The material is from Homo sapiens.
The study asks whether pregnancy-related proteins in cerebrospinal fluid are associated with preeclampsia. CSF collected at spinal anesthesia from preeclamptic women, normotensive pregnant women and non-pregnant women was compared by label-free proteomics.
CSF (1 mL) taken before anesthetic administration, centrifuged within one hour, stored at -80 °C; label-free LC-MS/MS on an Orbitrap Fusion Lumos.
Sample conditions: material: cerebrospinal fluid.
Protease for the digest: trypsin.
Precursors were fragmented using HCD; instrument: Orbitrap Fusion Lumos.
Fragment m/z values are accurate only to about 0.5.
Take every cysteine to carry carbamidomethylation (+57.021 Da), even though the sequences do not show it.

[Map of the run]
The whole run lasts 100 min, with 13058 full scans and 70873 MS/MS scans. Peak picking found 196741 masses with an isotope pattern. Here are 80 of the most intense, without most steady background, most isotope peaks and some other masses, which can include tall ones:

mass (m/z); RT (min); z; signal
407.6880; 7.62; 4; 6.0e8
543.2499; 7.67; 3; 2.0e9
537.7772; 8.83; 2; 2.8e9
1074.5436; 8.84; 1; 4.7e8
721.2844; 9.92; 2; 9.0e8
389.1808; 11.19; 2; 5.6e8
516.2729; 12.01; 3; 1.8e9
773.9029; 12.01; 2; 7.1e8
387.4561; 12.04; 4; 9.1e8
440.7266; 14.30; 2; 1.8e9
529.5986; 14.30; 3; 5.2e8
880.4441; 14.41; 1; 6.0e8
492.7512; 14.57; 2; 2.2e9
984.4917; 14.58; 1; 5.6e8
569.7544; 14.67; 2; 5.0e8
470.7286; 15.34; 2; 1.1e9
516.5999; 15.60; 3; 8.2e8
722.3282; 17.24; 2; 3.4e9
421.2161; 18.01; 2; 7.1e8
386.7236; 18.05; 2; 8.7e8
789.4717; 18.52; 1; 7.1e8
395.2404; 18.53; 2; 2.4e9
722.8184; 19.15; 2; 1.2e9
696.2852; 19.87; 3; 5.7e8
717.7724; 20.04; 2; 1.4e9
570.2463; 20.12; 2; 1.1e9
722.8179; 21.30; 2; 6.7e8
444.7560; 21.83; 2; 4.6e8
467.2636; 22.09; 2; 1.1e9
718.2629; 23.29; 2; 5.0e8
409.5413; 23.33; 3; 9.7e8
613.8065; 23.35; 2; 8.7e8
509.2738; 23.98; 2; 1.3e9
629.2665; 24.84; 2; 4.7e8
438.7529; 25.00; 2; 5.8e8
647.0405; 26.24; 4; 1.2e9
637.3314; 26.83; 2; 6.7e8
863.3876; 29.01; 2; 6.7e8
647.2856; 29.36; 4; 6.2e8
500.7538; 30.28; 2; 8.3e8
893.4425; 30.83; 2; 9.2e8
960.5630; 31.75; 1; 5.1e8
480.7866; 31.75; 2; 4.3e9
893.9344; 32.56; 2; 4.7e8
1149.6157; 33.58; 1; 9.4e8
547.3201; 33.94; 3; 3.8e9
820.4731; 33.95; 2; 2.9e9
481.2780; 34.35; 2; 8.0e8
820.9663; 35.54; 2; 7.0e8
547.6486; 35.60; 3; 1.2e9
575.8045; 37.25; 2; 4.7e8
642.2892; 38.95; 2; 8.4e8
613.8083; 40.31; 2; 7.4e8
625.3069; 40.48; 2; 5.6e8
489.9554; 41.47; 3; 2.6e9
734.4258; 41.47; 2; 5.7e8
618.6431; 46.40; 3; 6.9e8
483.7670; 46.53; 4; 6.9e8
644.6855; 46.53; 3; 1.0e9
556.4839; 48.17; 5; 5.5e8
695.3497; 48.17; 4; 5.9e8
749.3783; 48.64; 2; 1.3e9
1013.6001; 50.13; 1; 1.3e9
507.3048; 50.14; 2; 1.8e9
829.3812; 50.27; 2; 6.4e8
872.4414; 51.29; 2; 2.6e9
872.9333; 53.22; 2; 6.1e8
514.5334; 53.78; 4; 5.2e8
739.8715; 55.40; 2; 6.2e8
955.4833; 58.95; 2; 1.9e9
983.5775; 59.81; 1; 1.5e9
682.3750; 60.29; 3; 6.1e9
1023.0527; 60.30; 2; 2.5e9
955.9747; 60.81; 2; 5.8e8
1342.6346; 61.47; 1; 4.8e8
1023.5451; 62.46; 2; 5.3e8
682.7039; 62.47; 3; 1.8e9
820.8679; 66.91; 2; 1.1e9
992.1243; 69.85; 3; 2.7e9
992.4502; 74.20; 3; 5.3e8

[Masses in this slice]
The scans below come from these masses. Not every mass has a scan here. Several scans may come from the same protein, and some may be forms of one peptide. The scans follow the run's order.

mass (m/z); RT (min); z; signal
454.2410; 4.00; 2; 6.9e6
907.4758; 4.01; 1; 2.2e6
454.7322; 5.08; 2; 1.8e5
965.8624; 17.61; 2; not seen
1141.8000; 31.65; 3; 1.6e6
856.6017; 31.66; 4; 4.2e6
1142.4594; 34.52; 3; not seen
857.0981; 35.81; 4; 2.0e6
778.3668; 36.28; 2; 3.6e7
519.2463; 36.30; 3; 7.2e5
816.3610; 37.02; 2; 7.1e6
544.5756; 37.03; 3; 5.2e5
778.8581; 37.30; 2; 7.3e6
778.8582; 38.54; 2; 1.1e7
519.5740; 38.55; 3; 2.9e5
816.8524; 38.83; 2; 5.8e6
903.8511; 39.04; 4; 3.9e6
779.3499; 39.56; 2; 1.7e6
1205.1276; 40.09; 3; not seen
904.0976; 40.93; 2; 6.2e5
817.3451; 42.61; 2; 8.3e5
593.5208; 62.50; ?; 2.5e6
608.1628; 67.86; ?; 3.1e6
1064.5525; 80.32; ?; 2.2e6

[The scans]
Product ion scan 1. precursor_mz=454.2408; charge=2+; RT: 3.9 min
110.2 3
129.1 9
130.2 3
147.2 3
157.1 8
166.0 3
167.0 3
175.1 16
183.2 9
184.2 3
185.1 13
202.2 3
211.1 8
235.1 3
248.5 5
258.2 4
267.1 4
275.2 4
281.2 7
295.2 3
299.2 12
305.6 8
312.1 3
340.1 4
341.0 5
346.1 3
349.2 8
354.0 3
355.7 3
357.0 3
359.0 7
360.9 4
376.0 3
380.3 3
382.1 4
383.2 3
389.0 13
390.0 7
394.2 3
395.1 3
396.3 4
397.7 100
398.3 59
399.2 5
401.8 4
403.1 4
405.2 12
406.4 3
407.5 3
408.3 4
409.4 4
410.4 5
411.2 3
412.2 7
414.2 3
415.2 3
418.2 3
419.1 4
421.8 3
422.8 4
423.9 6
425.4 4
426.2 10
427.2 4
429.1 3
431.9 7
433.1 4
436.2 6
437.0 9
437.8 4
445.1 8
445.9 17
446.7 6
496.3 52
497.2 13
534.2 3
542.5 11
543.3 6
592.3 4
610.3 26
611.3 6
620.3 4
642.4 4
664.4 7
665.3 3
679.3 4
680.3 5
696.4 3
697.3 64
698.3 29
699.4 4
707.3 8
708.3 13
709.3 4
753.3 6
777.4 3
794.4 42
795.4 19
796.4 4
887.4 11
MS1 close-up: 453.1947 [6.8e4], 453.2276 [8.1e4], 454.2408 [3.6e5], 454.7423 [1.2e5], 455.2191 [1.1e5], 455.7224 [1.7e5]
Sequence: IPSNPSHR, firm
Annotated peaks:
mz,ion
157.1,y1-H2O
175.1,y1
183.2,a2
211.1,b2
295.2,y2-NH3
312.1,y2
394.2,b4-H2O
397.7,y7 2+
399.2,y3
412.2,b4
496.3,y4
497.2,y4 iso1
610.3,y5
611.3,y5 iso1
679.3,y6-H2O
680.3,y6-NH3
697.3,y6
698.3,y6 iso1
794.4,y7
795.4,y7 iso1

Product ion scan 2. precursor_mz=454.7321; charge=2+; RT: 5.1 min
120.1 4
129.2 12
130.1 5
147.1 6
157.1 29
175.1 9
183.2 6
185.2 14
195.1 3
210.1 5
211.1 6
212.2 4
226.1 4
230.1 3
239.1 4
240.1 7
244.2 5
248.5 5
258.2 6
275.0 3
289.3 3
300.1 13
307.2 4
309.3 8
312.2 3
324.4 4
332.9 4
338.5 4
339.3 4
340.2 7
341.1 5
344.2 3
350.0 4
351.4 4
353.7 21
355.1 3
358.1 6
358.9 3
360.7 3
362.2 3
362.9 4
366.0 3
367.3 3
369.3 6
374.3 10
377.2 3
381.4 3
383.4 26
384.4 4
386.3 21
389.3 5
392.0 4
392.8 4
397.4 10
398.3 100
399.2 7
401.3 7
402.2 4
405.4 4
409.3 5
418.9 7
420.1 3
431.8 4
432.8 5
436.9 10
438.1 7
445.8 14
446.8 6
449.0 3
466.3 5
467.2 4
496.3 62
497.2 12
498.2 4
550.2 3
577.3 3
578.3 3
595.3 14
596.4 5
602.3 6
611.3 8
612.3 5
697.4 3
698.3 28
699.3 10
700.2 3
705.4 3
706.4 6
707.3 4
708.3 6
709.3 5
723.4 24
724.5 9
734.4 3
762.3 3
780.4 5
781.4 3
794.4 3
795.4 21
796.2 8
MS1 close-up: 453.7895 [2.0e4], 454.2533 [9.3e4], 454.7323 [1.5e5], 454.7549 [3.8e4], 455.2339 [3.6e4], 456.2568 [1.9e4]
Compared with scan 1, this peptide measures about 0.98 Da heavier. Recurring here: that scan's b2, y1, y2 and y4.
Sequence: IPSN(+0.98)PSHR, firm
Annotated peaks:
mz,ion
157.1,y1-H2O
175.1,y1
183.2,a2
211.1,b2
312.2,y2
398.3,y7 2+
445.8,prec-H2O 2+
496.3,y4
497.2,y4 iso1
611.3,y5
698.3,y6
699.3,y6 iso1
734.4,b7
795.4,y7
796.2,y7 iso1

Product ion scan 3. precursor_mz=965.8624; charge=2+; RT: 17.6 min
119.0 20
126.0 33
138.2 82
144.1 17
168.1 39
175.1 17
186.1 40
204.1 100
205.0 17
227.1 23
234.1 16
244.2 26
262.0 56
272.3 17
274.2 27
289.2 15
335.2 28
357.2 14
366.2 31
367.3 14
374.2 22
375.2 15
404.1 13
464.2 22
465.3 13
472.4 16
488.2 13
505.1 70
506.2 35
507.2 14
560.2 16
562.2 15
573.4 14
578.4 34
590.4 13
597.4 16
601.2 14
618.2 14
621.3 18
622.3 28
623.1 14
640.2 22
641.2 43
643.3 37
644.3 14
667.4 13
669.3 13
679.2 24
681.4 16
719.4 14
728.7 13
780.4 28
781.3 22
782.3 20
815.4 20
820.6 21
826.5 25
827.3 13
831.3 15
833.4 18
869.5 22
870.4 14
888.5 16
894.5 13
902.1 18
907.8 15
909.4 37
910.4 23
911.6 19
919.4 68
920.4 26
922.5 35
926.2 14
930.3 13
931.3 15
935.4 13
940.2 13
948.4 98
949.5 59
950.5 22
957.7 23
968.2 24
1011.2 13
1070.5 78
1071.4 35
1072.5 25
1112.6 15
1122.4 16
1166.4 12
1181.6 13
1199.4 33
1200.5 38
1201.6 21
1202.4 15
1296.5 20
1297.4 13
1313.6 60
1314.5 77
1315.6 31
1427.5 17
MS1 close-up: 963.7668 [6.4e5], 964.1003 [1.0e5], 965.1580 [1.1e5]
Sequence: TCQDINECETTN(+0.98)ECR, tentative
Annotated peaks:
mz,ion
175.1,y1
234.1,a2
244.2,b2-H2O
262.0,b2
335.2,y2
464.2,y3
488.2,b4-NH3
505.1,b4
562.2,y4-NH3
590.4,a5
601.2,b5-NH3
618.2,b5
1070.5,y8
1071.4,y8 iso1
1199.4,y9
1313.6,y10

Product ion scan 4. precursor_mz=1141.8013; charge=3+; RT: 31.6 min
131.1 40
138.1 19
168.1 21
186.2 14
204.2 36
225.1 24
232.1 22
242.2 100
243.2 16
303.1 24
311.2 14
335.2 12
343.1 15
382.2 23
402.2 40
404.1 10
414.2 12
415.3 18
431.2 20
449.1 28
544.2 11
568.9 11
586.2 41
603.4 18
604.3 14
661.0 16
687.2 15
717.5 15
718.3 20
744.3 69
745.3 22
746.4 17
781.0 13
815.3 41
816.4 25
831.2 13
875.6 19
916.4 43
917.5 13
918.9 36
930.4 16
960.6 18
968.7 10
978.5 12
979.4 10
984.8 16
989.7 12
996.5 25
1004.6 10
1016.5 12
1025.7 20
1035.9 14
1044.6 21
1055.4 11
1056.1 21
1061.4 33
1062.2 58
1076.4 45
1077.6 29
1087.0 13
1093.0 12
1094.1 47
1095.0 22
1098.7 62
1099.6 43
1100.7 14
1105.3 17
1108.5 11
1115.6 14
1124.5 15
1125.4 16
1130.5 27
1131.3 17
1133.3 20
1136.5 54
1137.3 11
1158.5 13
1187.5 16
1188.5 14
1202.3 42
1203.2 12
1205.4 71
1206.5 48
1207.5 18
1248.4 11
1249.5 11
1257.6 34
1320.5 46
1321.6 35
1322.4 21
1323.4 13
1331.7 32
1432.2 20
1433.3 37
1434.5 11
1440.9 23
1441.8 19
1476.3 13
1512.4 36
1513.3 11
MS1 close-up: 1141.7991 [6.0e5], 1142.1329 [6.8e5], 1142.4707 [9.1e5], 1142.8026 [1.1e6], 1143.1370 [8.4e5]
Sequence: IQCAAGYEQSEHNVCQDIDECTAGTHNCR, firm
Annotated peaks:
mz,ion
168.1,y2 2+
225.1,b2-NH3 or y3 2+
242.2,b2
335.2,y2
402.2,b3
431.2,y3-H2O
449.1,y3
544.2,b5
586.2,y4
603.4,y10 2+
687.2,y5
717.5,y12 2+
744.3,y6
745.3,y6 iso1
815.3,y7
816.4,y7 iso1
916.4,y8
917.5,y8 iso1
918.9,y15 2+
968.7,y16 2+
1061.4,y27 3+
1076.4,y9
1094.1,y18 2+
1108.5,b10
1158.5,y19 2+
1202.3,y20 2+
1205.4,y10
1206.5,y10 iso1
1320.5,y11
1321.6,y11 iso1
1331.7,b23-H2O 2+
1476.3,y25 2+

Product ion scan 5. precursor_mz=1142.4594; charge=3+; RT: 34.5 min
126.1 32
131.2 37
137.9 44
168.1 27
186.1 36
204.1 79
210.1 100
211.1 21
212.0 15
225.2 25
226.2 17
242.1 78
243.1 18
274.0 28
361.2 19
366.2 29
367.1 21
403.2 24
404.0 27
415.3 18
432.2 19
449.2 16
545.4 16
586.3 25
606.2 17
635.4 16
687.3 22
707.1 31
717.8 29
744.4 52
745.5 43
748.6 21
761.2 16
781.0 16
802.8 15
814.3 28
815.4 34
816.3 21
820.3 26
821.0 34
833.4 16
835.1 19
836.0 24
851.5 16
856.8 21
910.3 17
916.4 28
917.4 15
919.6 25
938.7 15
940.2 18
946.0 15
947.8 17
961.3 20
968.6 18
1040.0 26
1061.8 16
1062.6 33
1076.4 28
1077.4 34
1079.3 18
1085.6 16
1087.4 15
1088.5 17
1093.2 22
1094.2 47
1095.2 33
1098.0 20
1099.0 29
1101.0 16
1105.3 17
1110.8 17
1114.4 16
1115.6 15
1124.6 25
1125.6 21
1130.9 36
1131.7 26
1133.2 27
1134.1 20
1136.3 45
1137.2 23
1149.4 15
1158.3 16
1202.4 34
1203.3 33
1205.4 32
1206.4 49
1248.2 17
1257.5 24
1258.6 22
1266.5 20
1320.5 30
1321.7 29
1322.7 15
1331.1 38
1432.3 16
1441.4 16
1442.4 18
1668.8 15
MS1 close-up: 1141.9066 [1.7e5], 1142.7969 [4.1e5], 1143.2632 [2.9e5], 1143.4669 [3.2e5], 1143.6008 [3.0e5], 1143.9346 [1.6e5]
Compared with scan 4, this peptide measures about 1.97 Da heavier. Shared peaks include scan 4's y6, y7, y8, y9, y10, y11, y18 2+ and y20 2+.
Sequence: IQ(+0.98)CAAGYEQSEHNVCQ(+0.98)DIDECTAGTHNCR, tentative; else IQ(+0.98)CAAGYEQSEHN(+0.98)VCQDIDECTAGTHNCR, speculative; else IQ(+0.98)CAAGYEQ(+0.98)SEHNVCQDIDECTAGTHNCR, speculative
Annotated peaks for the leading candidate:
mz,ion
168.1,y2 2+
225.2,b2-H2O or y3 2+
403.2,b3
432.2,y3-NH3
449.2,y3
545.4,b5
586.3,y4
687.3,y5
744.4,y6
815.4,y7
816.3,y7 iso1
916.4,y8
917.4,y8 iso1
919.6,y15 2+
961.3,y24 3+
1076.4,y9
1094.2,y18 2+
1110.8,b19 2+
1202.4,y20 2+
1205.4,y10
1266.5,y21 2+
1320.5,y11
1321.7,y11 iso1
1331.1,y22 2+
1441.4,y24 2+

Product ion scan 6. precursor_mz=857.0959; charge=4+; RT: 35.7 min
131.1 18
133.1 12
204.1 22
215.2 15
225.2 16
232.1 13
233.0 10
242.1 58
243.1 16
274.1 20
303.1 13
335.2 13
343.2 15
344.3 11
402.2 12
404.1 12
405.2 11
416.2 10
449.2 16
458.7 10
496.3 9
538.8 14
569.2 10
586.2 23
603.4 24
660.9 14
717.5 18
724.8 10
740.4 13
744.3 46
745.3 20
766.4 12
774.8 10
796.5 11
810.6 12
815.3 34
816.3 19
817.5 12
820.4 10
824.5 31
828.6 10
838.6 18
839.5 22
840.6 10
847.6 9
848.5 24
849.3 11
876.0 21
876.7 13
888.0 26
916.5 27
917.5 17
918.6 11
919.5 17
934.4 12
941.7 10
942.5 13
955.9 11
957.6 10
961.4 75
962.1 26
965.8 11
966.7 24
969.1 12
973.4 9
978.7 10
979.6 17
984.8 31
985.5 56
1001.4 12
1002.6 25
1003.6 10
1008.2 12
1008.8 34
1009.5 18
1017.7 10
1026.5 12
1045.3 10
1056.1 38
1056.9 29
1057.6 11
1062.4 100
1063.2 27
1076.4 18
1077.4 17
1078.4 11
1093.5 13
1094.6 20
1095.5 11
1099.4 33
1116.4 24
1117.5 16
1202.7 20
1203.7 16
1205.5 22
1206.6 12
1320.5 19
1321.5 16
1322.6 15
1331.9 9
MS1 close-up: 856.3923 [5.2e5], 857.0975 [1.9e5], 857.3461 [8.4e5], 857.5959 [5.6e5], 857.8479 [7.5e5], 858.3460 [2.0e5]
Sequence: IQCAAGYEQSEHN(+0.98)VCQ(+0.98)DIDECTAGTHNCR, tentative; else IQCAAGYEQSEHNVCQ(+0.98)DIDECTAGTHNCR at M+1, speculative; else IQCAAGYEQ(+0.98)SEHNVCQ(+0.98)DIDECTAGTHNCR, speculative
Annotated peaks for the leading candidate:
mz,ion
225.2,y3 2+ or b2-NH3
242.1,b2
335.2,y2
402.2,b3
449.2,y3
458.7,y8 2+
569.2,y4-NH3
586.2,y4
660.9,y11 2+
744.3,y6
774.8,y13 2+
815.3,y7
816.3,y7 iso1
839.5,y14 2+
916.5,y8
917.5,y8 iso1
919.5,y15 2+
961.4,y24 3+
969.1,y16 2+
985.5,y25 3+
1008.8,y26 3+
1026.5,y17 2+
1062.4,y27 3+
1076.4,y9
1205.5,y10
1206.6,y10 iso1
1320.5,y11
1321.5,y11 iso1

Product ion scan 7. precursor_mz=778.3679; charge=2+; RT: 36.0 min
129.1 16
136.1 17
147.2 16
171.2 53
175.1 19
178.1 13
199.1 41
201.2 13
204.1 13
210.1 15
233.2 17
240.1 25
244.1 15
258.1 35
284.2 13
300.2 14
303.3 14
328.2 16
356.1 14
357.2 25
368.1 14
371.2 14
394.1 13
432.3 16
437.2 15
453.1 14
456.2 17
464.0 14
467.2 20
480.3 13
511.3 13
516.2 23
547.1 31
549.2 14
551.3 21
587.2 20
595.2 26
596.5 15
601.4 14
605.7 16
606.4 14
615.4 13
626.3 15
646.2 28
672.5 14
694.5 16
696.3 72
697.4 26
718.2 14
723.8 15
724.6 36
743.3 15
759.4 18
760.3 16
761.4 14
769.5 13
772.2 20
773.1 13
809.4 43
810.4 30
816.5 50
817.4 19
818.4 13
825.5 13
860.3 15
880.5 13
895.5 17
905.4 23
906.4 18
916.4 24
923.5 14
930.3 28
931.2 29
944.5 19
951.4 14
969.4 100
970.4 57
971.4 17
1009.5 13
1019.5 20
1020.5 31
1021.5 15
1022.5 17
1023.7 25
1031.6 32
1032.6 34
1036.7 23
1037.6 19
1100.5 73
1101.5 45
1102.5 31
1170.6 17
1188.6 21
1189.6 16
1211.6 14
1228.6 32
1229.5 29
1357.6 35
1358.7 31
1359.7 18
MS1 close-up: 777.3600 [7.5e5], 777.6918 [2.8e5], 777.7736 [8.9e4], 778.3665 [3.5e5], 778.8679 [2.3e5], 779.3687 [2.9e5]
Sequence: VVEQMCITQYER, firm
Annotated peaks:
mz,ion
136.1,immonium Y
171.2,a2
175.1,y1
199.1,b2
300.2,a3
328.2,b3
456.2,b4
467.2,y3
587.2,b5
595.2,y4
696.3,y5
697.4,y5 iso1
769.5,prec-H2O 2+
809.4,y6
860.3,b7
969.4,y7
970.4,y7 iso1
1100.5,y8
1101.5,y8 iso1
1228.6,y9
1229.5,y9 iso1
1357.6,y10
1358.7,y10 iso1

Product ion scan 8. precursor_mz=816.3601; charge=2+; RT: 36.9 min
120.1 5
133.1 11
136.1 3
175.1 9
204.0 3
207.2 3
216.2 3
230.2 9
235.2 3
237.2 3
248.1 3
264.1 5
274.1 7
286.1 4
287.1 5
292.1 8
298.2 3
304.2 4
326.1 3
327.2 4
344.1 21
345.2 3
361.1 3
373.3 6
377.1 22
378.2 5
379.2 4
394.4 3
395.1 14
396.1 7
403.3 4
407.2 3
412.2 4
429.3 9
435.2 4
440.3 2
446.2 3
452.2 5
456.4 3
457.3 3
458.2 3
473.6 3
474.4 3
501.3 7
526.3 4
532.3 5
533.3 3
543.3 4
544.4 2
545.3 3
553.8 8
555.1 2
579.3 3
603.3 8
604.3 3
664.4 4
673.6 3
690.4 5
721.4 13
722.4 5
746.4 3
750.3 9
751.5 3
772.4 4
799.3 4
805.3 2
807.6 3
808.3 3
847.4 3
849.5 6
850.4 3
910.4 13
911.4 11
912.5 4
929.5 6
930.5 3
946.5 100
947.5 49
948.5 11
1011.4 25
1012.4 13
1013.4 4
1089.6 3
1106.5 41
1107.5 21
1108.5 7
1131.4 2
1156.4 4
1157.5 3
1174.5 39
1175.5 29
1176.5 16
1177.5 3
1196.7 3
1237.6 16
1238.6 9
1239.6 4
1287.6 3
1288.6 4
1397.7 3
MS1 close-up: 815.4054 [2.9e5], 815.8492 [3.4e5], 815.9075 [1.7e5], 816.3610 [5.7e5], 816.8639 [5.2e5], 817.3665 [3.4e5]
Sequence: FSCMCPQGYQVVR, firm
Annotated peaks:
mz,ion
136.1,immonium Y
175.1,y1
207.2,a2
235.2,b2
274.1,y2
373.3,y3
377.1,b3-H2O
378.2,b3-H2O iso1
395.1,b3
501.3,y4
526.3,b4
553.8,y9 2+
664.4,y5
721.4,y6
722.4,y6 iso1
849.5,y7
850.4,y7 iso1
911.4,b7
912.5,b7 iso1
929.5,y8-NH3
930.5,y8-NH3 iso1
946.5,y8
947.5,y8 iso1
1089.6,y9-NH3
1106.5,y9
1107.5,y9 iso1
1131.4,b9
1237.6,y10
1238.6,y10 iso1
1397.7,y11

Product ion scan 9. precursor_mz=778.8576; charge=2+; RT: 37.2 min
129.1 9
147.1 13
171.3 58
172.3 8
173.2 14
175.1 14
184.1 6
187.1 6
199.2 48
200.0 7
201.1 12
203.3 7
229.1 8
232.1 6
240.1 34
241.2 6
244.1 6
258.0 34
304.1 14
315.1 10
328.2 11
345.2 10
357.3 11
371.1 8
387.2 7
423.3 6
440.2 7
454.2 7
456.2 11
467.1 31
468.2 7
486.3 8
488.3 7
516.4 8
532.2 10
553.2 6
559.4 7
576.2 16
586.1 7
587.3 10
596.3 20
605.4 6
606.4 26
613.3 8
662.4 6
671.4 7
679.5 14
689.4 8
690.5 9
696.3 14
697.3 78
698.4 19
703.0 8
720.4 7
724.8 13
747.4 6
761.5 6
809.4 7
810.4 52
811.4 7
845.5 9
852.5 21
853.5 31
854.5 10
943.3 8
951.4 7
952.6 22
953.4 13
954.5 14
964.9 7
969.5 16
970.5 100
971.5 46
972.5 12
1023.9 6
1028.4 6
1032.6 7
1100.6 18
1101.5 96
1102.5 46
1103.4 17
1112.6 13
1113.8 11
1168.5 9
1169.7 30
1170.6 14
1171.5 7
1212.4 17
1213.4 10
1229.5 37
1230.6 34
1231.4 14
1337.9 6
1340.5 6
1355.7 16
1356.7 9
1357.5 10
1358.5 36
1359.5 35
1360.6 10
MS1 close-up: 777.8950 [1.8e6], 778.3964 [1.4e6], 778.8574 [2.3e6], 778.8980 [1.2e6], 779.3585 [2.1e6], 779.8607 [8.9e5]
Against scan 7, the neutral mass is about 0.98 Da heavier. Recurring here: that scan's b2, b3, b4, b5, y1 and y3.
Sequence: VVEQMCITQ(+0.98)YER, firm
Annotated peaks:
mz,ion
171.3,a2
175.1,y1
199.2,b2
304.1,y2
328.2,b3
456.2,b4
467.1,y3
468.2,y3 iso1
559.4,a5
587.3,b5
596.3,y4
606.4,y9-H2O 2+
697.3,y5
698.4,y5 iso1
747.4,b6
810.4,y6
811.4,y6 iso1
970.5,y7
971.5,y7 iso1
1101.5,y8
1102.5,y8 iso1
1229.5,y9
1230.6,y9 iso1
1340.5,y10-H2O
1358.5,y10
1359.5,y10 iso1

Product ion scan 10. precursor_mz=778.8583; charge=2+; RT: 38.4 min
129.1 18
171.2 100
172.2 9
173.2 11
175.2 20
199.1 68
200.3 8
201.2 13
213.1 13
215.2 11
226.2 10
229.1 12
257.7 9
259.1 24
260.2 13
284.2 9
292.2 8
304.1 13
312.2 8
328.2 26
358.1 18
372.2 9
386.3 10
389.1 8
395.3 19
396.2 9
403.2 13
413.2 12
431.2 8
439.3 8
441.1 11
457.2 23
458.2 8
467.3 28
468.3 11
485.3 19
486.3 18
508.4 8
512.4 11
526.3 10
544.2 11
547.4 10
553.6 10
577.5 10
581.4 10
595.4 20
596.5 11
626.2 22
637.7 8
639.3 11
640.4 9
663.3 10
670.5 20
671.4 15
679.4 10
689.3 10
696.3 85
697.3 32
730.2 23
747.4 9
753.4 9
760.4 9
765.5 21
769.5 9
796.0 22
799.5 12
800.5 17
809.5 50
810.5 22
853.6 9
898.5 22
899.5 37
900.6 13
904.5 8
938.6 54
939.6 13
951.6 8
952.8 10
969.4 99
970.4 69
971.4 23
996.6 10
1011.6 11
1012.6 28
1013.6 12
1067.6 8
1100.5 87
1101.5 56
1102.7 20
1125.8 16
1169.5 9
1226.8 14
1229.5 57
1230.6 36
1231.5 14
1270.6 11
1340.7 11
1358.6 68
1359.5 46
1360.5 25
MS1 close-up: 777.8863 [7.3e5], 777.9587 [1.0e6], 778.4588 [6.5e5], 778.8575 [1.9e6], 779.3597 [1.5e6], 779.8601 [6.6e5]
Same precursor as scan 9. A modification may sit on another residue here, which would move the fragments between the two sites. Recurring here: that scan's b2, b3, y1, y2, y3, y9 and y10.
Sequence: VVEQ(+0.98)MCITQYER, good
Annotated peaks:
mz,ion
171.2,a2
175.2,y1
199.1,b2
304.1,y2
328.2,b3
457.2,b4
458.2,b4 iso1
467.3,y3
468.3,y3 iso1
485.3,y7 2+
595.4,y4
696.3,y5
697.3,y5 iso1
730.2,b6-H2O
809.5,y6
810.5,y6 iso1
969.4,y7
970.4,y7 iso1
1100.5,y8
1101.5,y8 iso1
1229.5,y9
1230.6,y9 iso1
1358.6,y10
1359.5,y10 iso1

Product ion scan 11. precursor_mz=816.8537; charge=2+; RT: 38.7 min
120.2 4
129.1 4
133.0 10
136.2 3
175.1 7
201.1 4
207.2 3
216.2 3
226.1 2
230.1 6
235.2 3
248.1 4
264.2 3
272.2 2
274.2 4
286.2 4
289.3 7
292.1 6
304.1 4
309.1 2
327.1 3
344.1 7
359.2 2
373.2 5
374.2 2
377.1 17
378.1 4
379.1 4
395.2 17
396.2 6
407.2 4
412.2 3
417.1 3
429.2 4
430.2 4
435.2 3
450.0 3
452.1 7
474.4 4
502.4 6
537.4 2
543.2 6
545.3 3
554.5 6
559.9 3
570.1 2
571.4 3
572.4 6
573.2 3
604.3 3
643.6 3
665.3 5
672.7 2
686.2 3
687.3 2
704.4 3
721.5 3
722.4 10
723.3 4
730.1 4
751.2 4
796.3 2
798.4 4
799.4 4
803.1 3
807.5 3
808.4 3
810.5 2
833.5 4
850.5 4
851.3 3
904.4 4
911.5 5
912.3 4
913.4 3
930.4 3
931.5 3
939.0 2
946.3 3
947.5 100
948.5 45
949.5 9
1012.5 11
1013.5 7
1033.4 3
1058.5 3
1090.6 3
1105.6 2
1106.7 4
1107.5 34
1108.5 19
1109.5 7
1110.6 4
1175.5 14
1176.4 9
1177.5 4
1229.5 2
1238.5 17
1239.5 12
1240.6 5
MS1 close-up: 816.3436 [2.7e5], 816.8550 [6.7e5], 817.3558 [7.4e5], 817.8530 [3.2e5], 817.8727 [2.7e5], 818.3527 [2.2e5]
Compared with scan 8, this peptide measures about 0.99 Da heavier. The peaks in common include that scan's b2, b3, b7, y1, y2 and y3.
Sequence: FSCMCPQGYQ(+0.98)VVR, firm
Annotated peaks:
mz,ion
175.1,y1
207.2,a2
235.2,b2
274.2,y2
373.2,y3
377.1,b3-H2O
395.2,b3
396.2,b3 iso1
502.4,y4
665.3,y5
686.2,b5
722.4,y6
723.3,y6 iso1
850.5,y7
851.3,y7 iso1
911.5,b7
947.5,y8
948.5,y8 iso1
1107.5,y9
1108.5,y9 iso1
1238.5,y10
1239.5,y10 iso1

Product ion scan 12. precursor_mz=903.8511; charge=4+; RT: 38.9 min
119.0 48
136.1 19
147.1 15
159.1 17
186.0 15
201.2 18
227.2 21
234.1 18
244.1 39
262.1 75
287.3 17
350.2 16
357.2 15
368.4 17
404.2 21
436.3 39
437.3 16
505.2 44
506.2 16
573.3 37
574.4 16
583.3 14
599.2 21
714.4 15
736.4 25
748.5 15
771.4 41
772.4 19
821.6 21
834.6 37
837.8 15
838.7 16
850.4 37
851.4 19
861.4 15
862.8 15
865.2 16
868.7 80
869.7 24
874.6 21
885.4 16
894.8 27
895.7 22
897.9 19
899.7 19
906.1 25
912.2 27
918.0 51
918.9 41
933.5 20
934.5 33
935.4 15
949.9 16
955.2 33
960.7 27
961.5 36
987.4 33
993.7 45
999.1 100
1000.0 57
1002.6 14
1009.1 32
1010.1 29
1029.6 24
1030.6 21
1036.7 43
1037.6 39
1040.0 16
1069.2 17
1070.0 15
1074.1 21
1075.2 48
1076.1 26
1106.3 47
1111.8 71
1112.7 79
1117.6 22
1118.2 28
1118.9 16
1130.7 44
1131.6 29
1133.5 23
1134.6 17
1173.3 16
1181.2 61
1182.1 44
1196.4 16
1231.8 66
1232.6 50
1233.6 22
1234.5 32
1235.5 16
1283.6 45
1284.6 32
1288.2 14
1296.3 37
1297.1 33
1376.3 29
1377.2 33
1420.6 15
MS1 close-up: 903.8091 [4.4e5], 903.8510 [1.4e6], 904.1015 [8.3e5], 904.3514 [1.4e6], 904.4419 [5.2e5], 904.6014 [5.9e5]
Sequence: TCQDINECETTNECREDEMCWNYHGGFR at M+1, fair
Annotated peaks:
mz,ion
136.1,immonium Y
159.1,immonium W
234.1,a2
262.1,b2
287.3,y5 2+
436.3,y4
437.3,y4 iso1
505.2,b4
506.2,b4 iso1
573.3,y5
574.4,y5 iso1
714.4,b6-H2O
736.4,y6
821.6,y19 3+
850.4,y7
851.4,y7 iso1
861.4,b7
918.0,y21 3+
999.1,y23 3+
1009.1,y15 2+
1036.7,y8
1130.7,y17 2+
1181.2,y18 2+
1196.4,y9
1231.8,y19 2+
1296.3,y20 2+
1376.3,y21 2+

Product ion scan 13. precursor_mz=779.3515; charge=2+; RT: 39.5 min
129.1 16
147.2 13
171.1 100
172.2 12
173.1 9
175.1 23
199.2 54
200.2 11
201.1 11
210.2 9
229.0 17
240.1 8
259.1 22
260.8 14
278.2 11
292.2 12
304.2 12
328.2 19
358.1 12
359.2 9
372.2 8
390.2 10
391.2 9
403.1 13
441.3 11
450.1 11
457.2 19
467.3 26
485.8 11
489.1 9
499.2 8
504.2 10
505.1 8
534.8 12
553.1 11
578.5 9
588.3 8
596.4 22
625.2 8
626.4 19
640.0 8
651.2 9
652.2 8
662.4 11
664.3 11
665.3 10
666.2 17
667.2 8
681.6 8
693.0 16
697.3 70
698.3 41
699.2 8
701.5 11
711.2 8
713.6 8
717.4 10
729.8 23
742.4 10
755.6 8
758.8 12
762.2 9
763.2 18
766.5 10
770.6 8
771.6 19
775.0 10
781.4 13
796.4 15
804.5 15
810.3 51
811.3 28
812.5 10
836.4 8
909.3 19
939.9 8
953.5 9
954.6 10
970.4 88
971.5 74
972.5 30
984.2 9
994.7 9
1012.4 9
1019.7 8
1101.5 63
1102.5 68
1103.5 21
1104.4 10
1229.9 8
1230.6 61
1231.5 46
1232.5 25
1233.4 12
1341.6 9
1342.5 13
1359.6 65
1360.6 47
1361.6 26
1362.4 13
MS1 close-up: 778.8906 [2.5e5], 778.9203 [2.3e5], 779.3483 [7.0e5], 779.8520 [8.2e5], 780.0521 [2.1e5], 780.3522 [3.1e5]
Relative to scan 10, the neutral mass is about 0.99 Da heavier. The peaks in common include that scan's b2, b3, b4, y1, y2, y3 and y7 2+.
Sequence: VVEQ(+0.98)MCITQ(+0.98)YER, firm
Annotated peaks:
mz,ion
171.1,a2
175.1,y1
199.2,b2
304.2,y2
328.2,b3
457.2,b4
467.3,y3
485.8,y7 2+
588.3,b5
596.4,y4
697.3,y5
698.3,y5 iso1
729.8,y11 2+
770.6,prec-H2O 2+
810.3,y6
811.3,y6 iso1
970.4,y7
1101.5,y8
1230.6,y9
1231.5,y9 iso1
1359.6,y10
1360.6,y10 iso1

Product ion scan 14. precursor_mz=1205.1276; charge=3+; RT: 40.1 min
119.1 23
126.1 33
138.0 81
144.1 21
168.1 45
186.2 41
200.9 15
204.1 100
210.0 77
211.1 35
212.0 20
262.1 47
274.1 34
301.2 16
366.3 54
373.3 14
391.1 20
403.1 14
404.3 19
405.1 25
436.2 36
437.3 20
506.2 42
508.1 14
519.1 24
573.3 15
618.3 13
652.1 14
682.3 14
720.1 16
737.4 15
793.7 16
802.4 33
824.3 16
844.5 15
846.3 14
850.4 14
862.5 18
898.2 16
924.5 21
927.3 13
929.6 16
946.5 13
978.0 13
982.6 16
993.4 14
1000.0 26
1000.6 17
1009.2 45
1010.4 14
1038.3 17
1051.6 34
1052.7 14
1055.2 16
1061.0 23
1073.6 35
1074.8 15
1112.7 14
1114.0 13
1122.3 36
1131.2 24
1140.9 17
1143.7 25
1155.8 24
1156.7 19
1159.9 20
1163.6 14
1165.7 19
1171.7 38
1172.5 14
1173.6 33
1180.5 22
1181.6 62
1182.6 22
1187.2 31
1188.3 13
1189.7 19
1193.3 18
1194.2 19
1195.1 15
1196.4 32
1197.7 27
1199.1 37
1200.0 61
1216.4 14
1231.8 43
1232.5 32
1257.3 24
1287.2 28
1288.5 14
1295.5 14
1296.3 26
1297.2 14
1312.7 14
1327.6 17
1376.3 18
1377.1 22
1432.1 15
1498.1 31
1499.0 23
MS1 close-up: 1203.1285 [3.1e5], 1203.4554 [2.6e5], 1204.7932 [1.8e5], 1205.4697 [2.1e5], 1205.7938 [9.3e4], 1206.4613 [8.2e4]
Sequence: TCQDINECETTN(+0.98)ECREDEMCWNYHGGFR at M+1, tentative; else TCQ(+0.98)DINECETTN(+0.98)ECREDEMCWNYHGGFR, speculative; else TCQ(+0.98)DINECETTNECREDEMCWNYHGGFR at M+1, speculative
Annotated peaks for the leading candidate:
mz,ion
262.1,b2
436.2,y4
573.3,y5
618.3,b5
850.4,y7
1009.2,y15 2+
1073.6,y16 2+
1131.2,y17 2+
1143.7,b18 2+
1181.6,y18 2+
1196.4,y9
1199.1,prec-H2O 3+
1200.0,b19-H2O 2+
1231.8,y19 2+
1327.6,y10
1498.1,y23 2+

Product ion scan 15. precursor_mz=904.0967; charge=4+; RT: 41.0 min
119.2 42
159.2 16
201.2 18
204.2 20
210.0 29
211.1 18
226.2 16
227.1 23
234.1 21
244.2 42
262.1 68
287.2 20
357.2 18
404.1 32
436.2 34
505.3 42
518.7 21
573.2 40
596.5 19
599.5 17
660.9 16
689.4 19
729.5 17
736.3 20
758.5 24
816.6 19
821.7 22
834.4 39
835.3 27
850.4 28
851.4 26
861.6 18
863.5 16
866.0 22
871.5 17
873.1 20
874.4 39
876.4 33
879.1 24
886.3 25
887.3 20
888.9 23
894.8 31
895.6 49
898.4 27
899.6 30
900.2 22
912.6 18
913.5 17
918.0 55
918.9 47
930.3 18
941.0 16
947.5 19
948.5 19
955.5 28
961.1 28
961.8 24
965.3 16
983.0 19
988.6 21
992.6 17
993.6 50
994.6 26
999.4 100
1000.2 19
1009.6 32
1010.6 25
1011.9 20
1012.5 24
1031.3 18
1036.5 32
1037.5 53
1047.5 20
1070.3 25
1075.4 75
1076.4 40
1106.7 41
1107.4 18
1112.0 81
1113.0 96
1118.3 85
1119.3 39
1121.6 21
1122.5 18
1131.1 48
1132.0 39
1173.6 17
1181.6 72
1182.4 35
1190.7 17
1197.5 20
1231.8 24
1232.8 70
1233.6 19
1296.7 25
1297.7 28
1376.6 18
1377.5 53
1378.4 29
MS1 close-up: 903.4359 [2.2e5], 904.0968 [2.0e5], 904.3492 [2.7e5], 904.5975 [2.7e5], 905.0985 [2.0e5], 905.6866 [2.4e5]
Sequence: TCQDINECETTNECREDEMCWN(+0.98)YHGGFR at M+1, good
Annotated peaks:
mz,ion
159.2,immonium W
234.1,a2
262.1,b2
287.2,y5 2+
436.2,y4
505.3,b4
573.2,y5
599.5,y9 2+
729.5,y11 2+
736.3,y6
899.6,prec-H2O 4+
918.0,y21 3+
947.5,b15-H2O 2+
999.4,y23 3+
1009.6,y15 2+
1037.5,y8
1075.4,y25 3+
1131.1,y17 2+
1181.6,y18 2+
1197.5,y9
1296.7,y20 2+
1376.6,y21 2+

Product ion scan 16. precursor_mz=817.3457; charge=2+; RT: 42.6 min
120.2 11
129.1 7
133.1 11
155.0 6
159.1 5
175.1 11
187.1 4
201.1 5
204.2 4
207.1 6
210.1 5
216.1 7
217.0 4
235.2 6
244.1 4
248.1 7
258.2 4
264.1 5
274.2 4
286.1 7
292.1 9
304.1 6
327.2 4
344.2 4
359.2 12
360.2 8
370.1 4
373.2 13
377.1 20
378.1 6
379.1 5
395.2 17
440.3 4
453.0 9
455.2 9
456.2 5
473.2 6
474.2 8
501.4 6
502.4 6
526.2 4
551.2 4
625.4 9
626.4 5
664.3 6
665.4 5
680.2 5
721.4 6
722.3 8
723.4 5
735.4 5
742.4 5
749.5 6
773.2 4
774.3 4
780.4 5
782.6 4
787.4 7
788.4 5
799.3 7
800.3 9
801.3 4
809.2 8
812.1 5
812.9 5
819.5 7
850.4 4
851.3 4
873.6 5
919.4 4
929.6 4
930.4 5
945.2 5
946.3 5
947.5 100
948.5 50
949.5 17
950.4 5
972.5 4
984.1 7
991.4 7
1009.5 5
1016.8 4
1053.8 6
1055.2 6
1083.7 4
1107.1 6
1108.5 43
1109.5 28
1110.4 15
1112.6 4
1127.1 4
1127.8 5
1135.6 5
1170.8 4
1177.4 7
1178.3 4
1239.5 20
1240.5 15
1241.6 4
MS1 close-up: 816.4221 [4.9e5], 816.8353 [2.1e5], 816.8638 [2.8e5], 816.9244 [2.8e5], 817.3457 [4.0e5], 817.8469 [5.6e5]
Relative to scan 11, the neutral mass is about 0.98 Da heavier. The peaks in common include scan 11's b2, b3, y1, y2, y3, y4, y5 and y6.
Sequence: FSCMCPQ(+0.98)GYQ(+0.98)VVR, good
Annotated peaks:
mz,ion
175.1,y1
207.1,a2
235.2,b2
274.2,y2
373.2,y3
377.1,b3-H2O
378.1,b3-H2O iso1
395.2,b3
502.4,y4
526.2,b4
665.4,y5
722.3,y6
851.3,y7
948.5,y8
949.5,y8 iso1
1108.5,y9
1109.5,y9 iso1
1239.5,y10
1240.5,y10 iso1

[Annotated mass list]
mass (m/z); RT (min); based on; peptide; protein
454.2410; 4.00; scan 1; IPSNPSHR; EFEMP1
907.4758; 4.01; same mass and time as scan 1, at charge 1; IPSNPSHR; EFEMP1
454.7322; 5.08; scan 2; IPSN(+0.98)PSHR; EFEMP1
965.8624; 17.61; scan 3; TCQDINECETTN(+0.98)ECR (uncertain); EFEMP1, if the peptide is right
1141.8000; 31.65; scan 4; IQCAAGYEQSEHNVCQDIDECTAGTHNCR; EFEMP1
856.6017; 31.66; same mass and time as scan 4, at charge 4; IQCAAGYEQSEHNVCQDIDECTAGTHNCR; EFEMP1
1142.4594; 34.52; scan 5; IQ(+0.98)CAAGYEQSEHNVCQ(+0.98)DIDECTAGTHNCR (site uncertain); EFEMP1
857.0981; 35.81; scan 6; IQCAAGYEQSEHN(+0.98)VCQ(+0.98)DIDECTAGTHNCR (modification uncertain); EFEMP1
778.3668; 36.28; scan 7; VVEQMCITQYER; PRNP
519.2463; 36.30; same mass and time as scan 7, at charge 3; VVEQMCITQYER; PRNP
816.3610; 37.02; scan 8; FSCMCPQGYQVVR; EFEMP1
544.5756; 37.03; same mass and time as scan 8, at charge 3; FSCMCPQGYQVVR; EFEMP1
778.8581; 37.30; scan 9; VVEQMCITQ(+0.98)YER; PRNP
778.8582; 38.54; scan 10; VVEQ(+0.98)MCITQYER; PRNP
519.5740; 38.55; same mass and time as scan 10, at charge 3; VVEQ(+0.98)MCITQYER; PRNP
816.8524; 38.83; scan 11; FSCMCPQGYQ(+0.98)VVR; EFEMP1
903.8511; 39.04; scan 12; TCQDINECETTNECREDEMCWNYHGGFR at M+1 (uncertain); EFEMP1, if the peptide is right
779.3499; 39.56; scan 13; VVEQ(+0.98)MCITQ(+0.98)YER; PRNP
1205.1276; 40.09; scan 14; TCQDINECETTN(+0.98)ECREDEMCWNYHGGFR at M+1 (uncertain); EFEMP1
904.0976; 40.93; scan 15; TCQDINECETTNECREDEMCWN(+0.98)YHGGFR at M+1; EFEMP1
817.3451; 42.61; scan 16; FSCMCPQ(+0.98)GYQ(+0.98)VVR; EFEMP1
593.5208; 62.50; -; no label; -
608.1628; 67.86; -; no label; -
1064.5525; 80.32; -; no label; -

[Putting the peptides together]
- Scans 1, 2, 4, 5, 6, 8, 11, 14, 15 and 16: 4 peptides of EGF-containing fibulin-like extracellular matrix protein 1 (EFEMP1, Q12805). These scans cover residues 149-185, 316-328 and 331-358 of its 493 residues. Scans 3 and 12 may belong here too.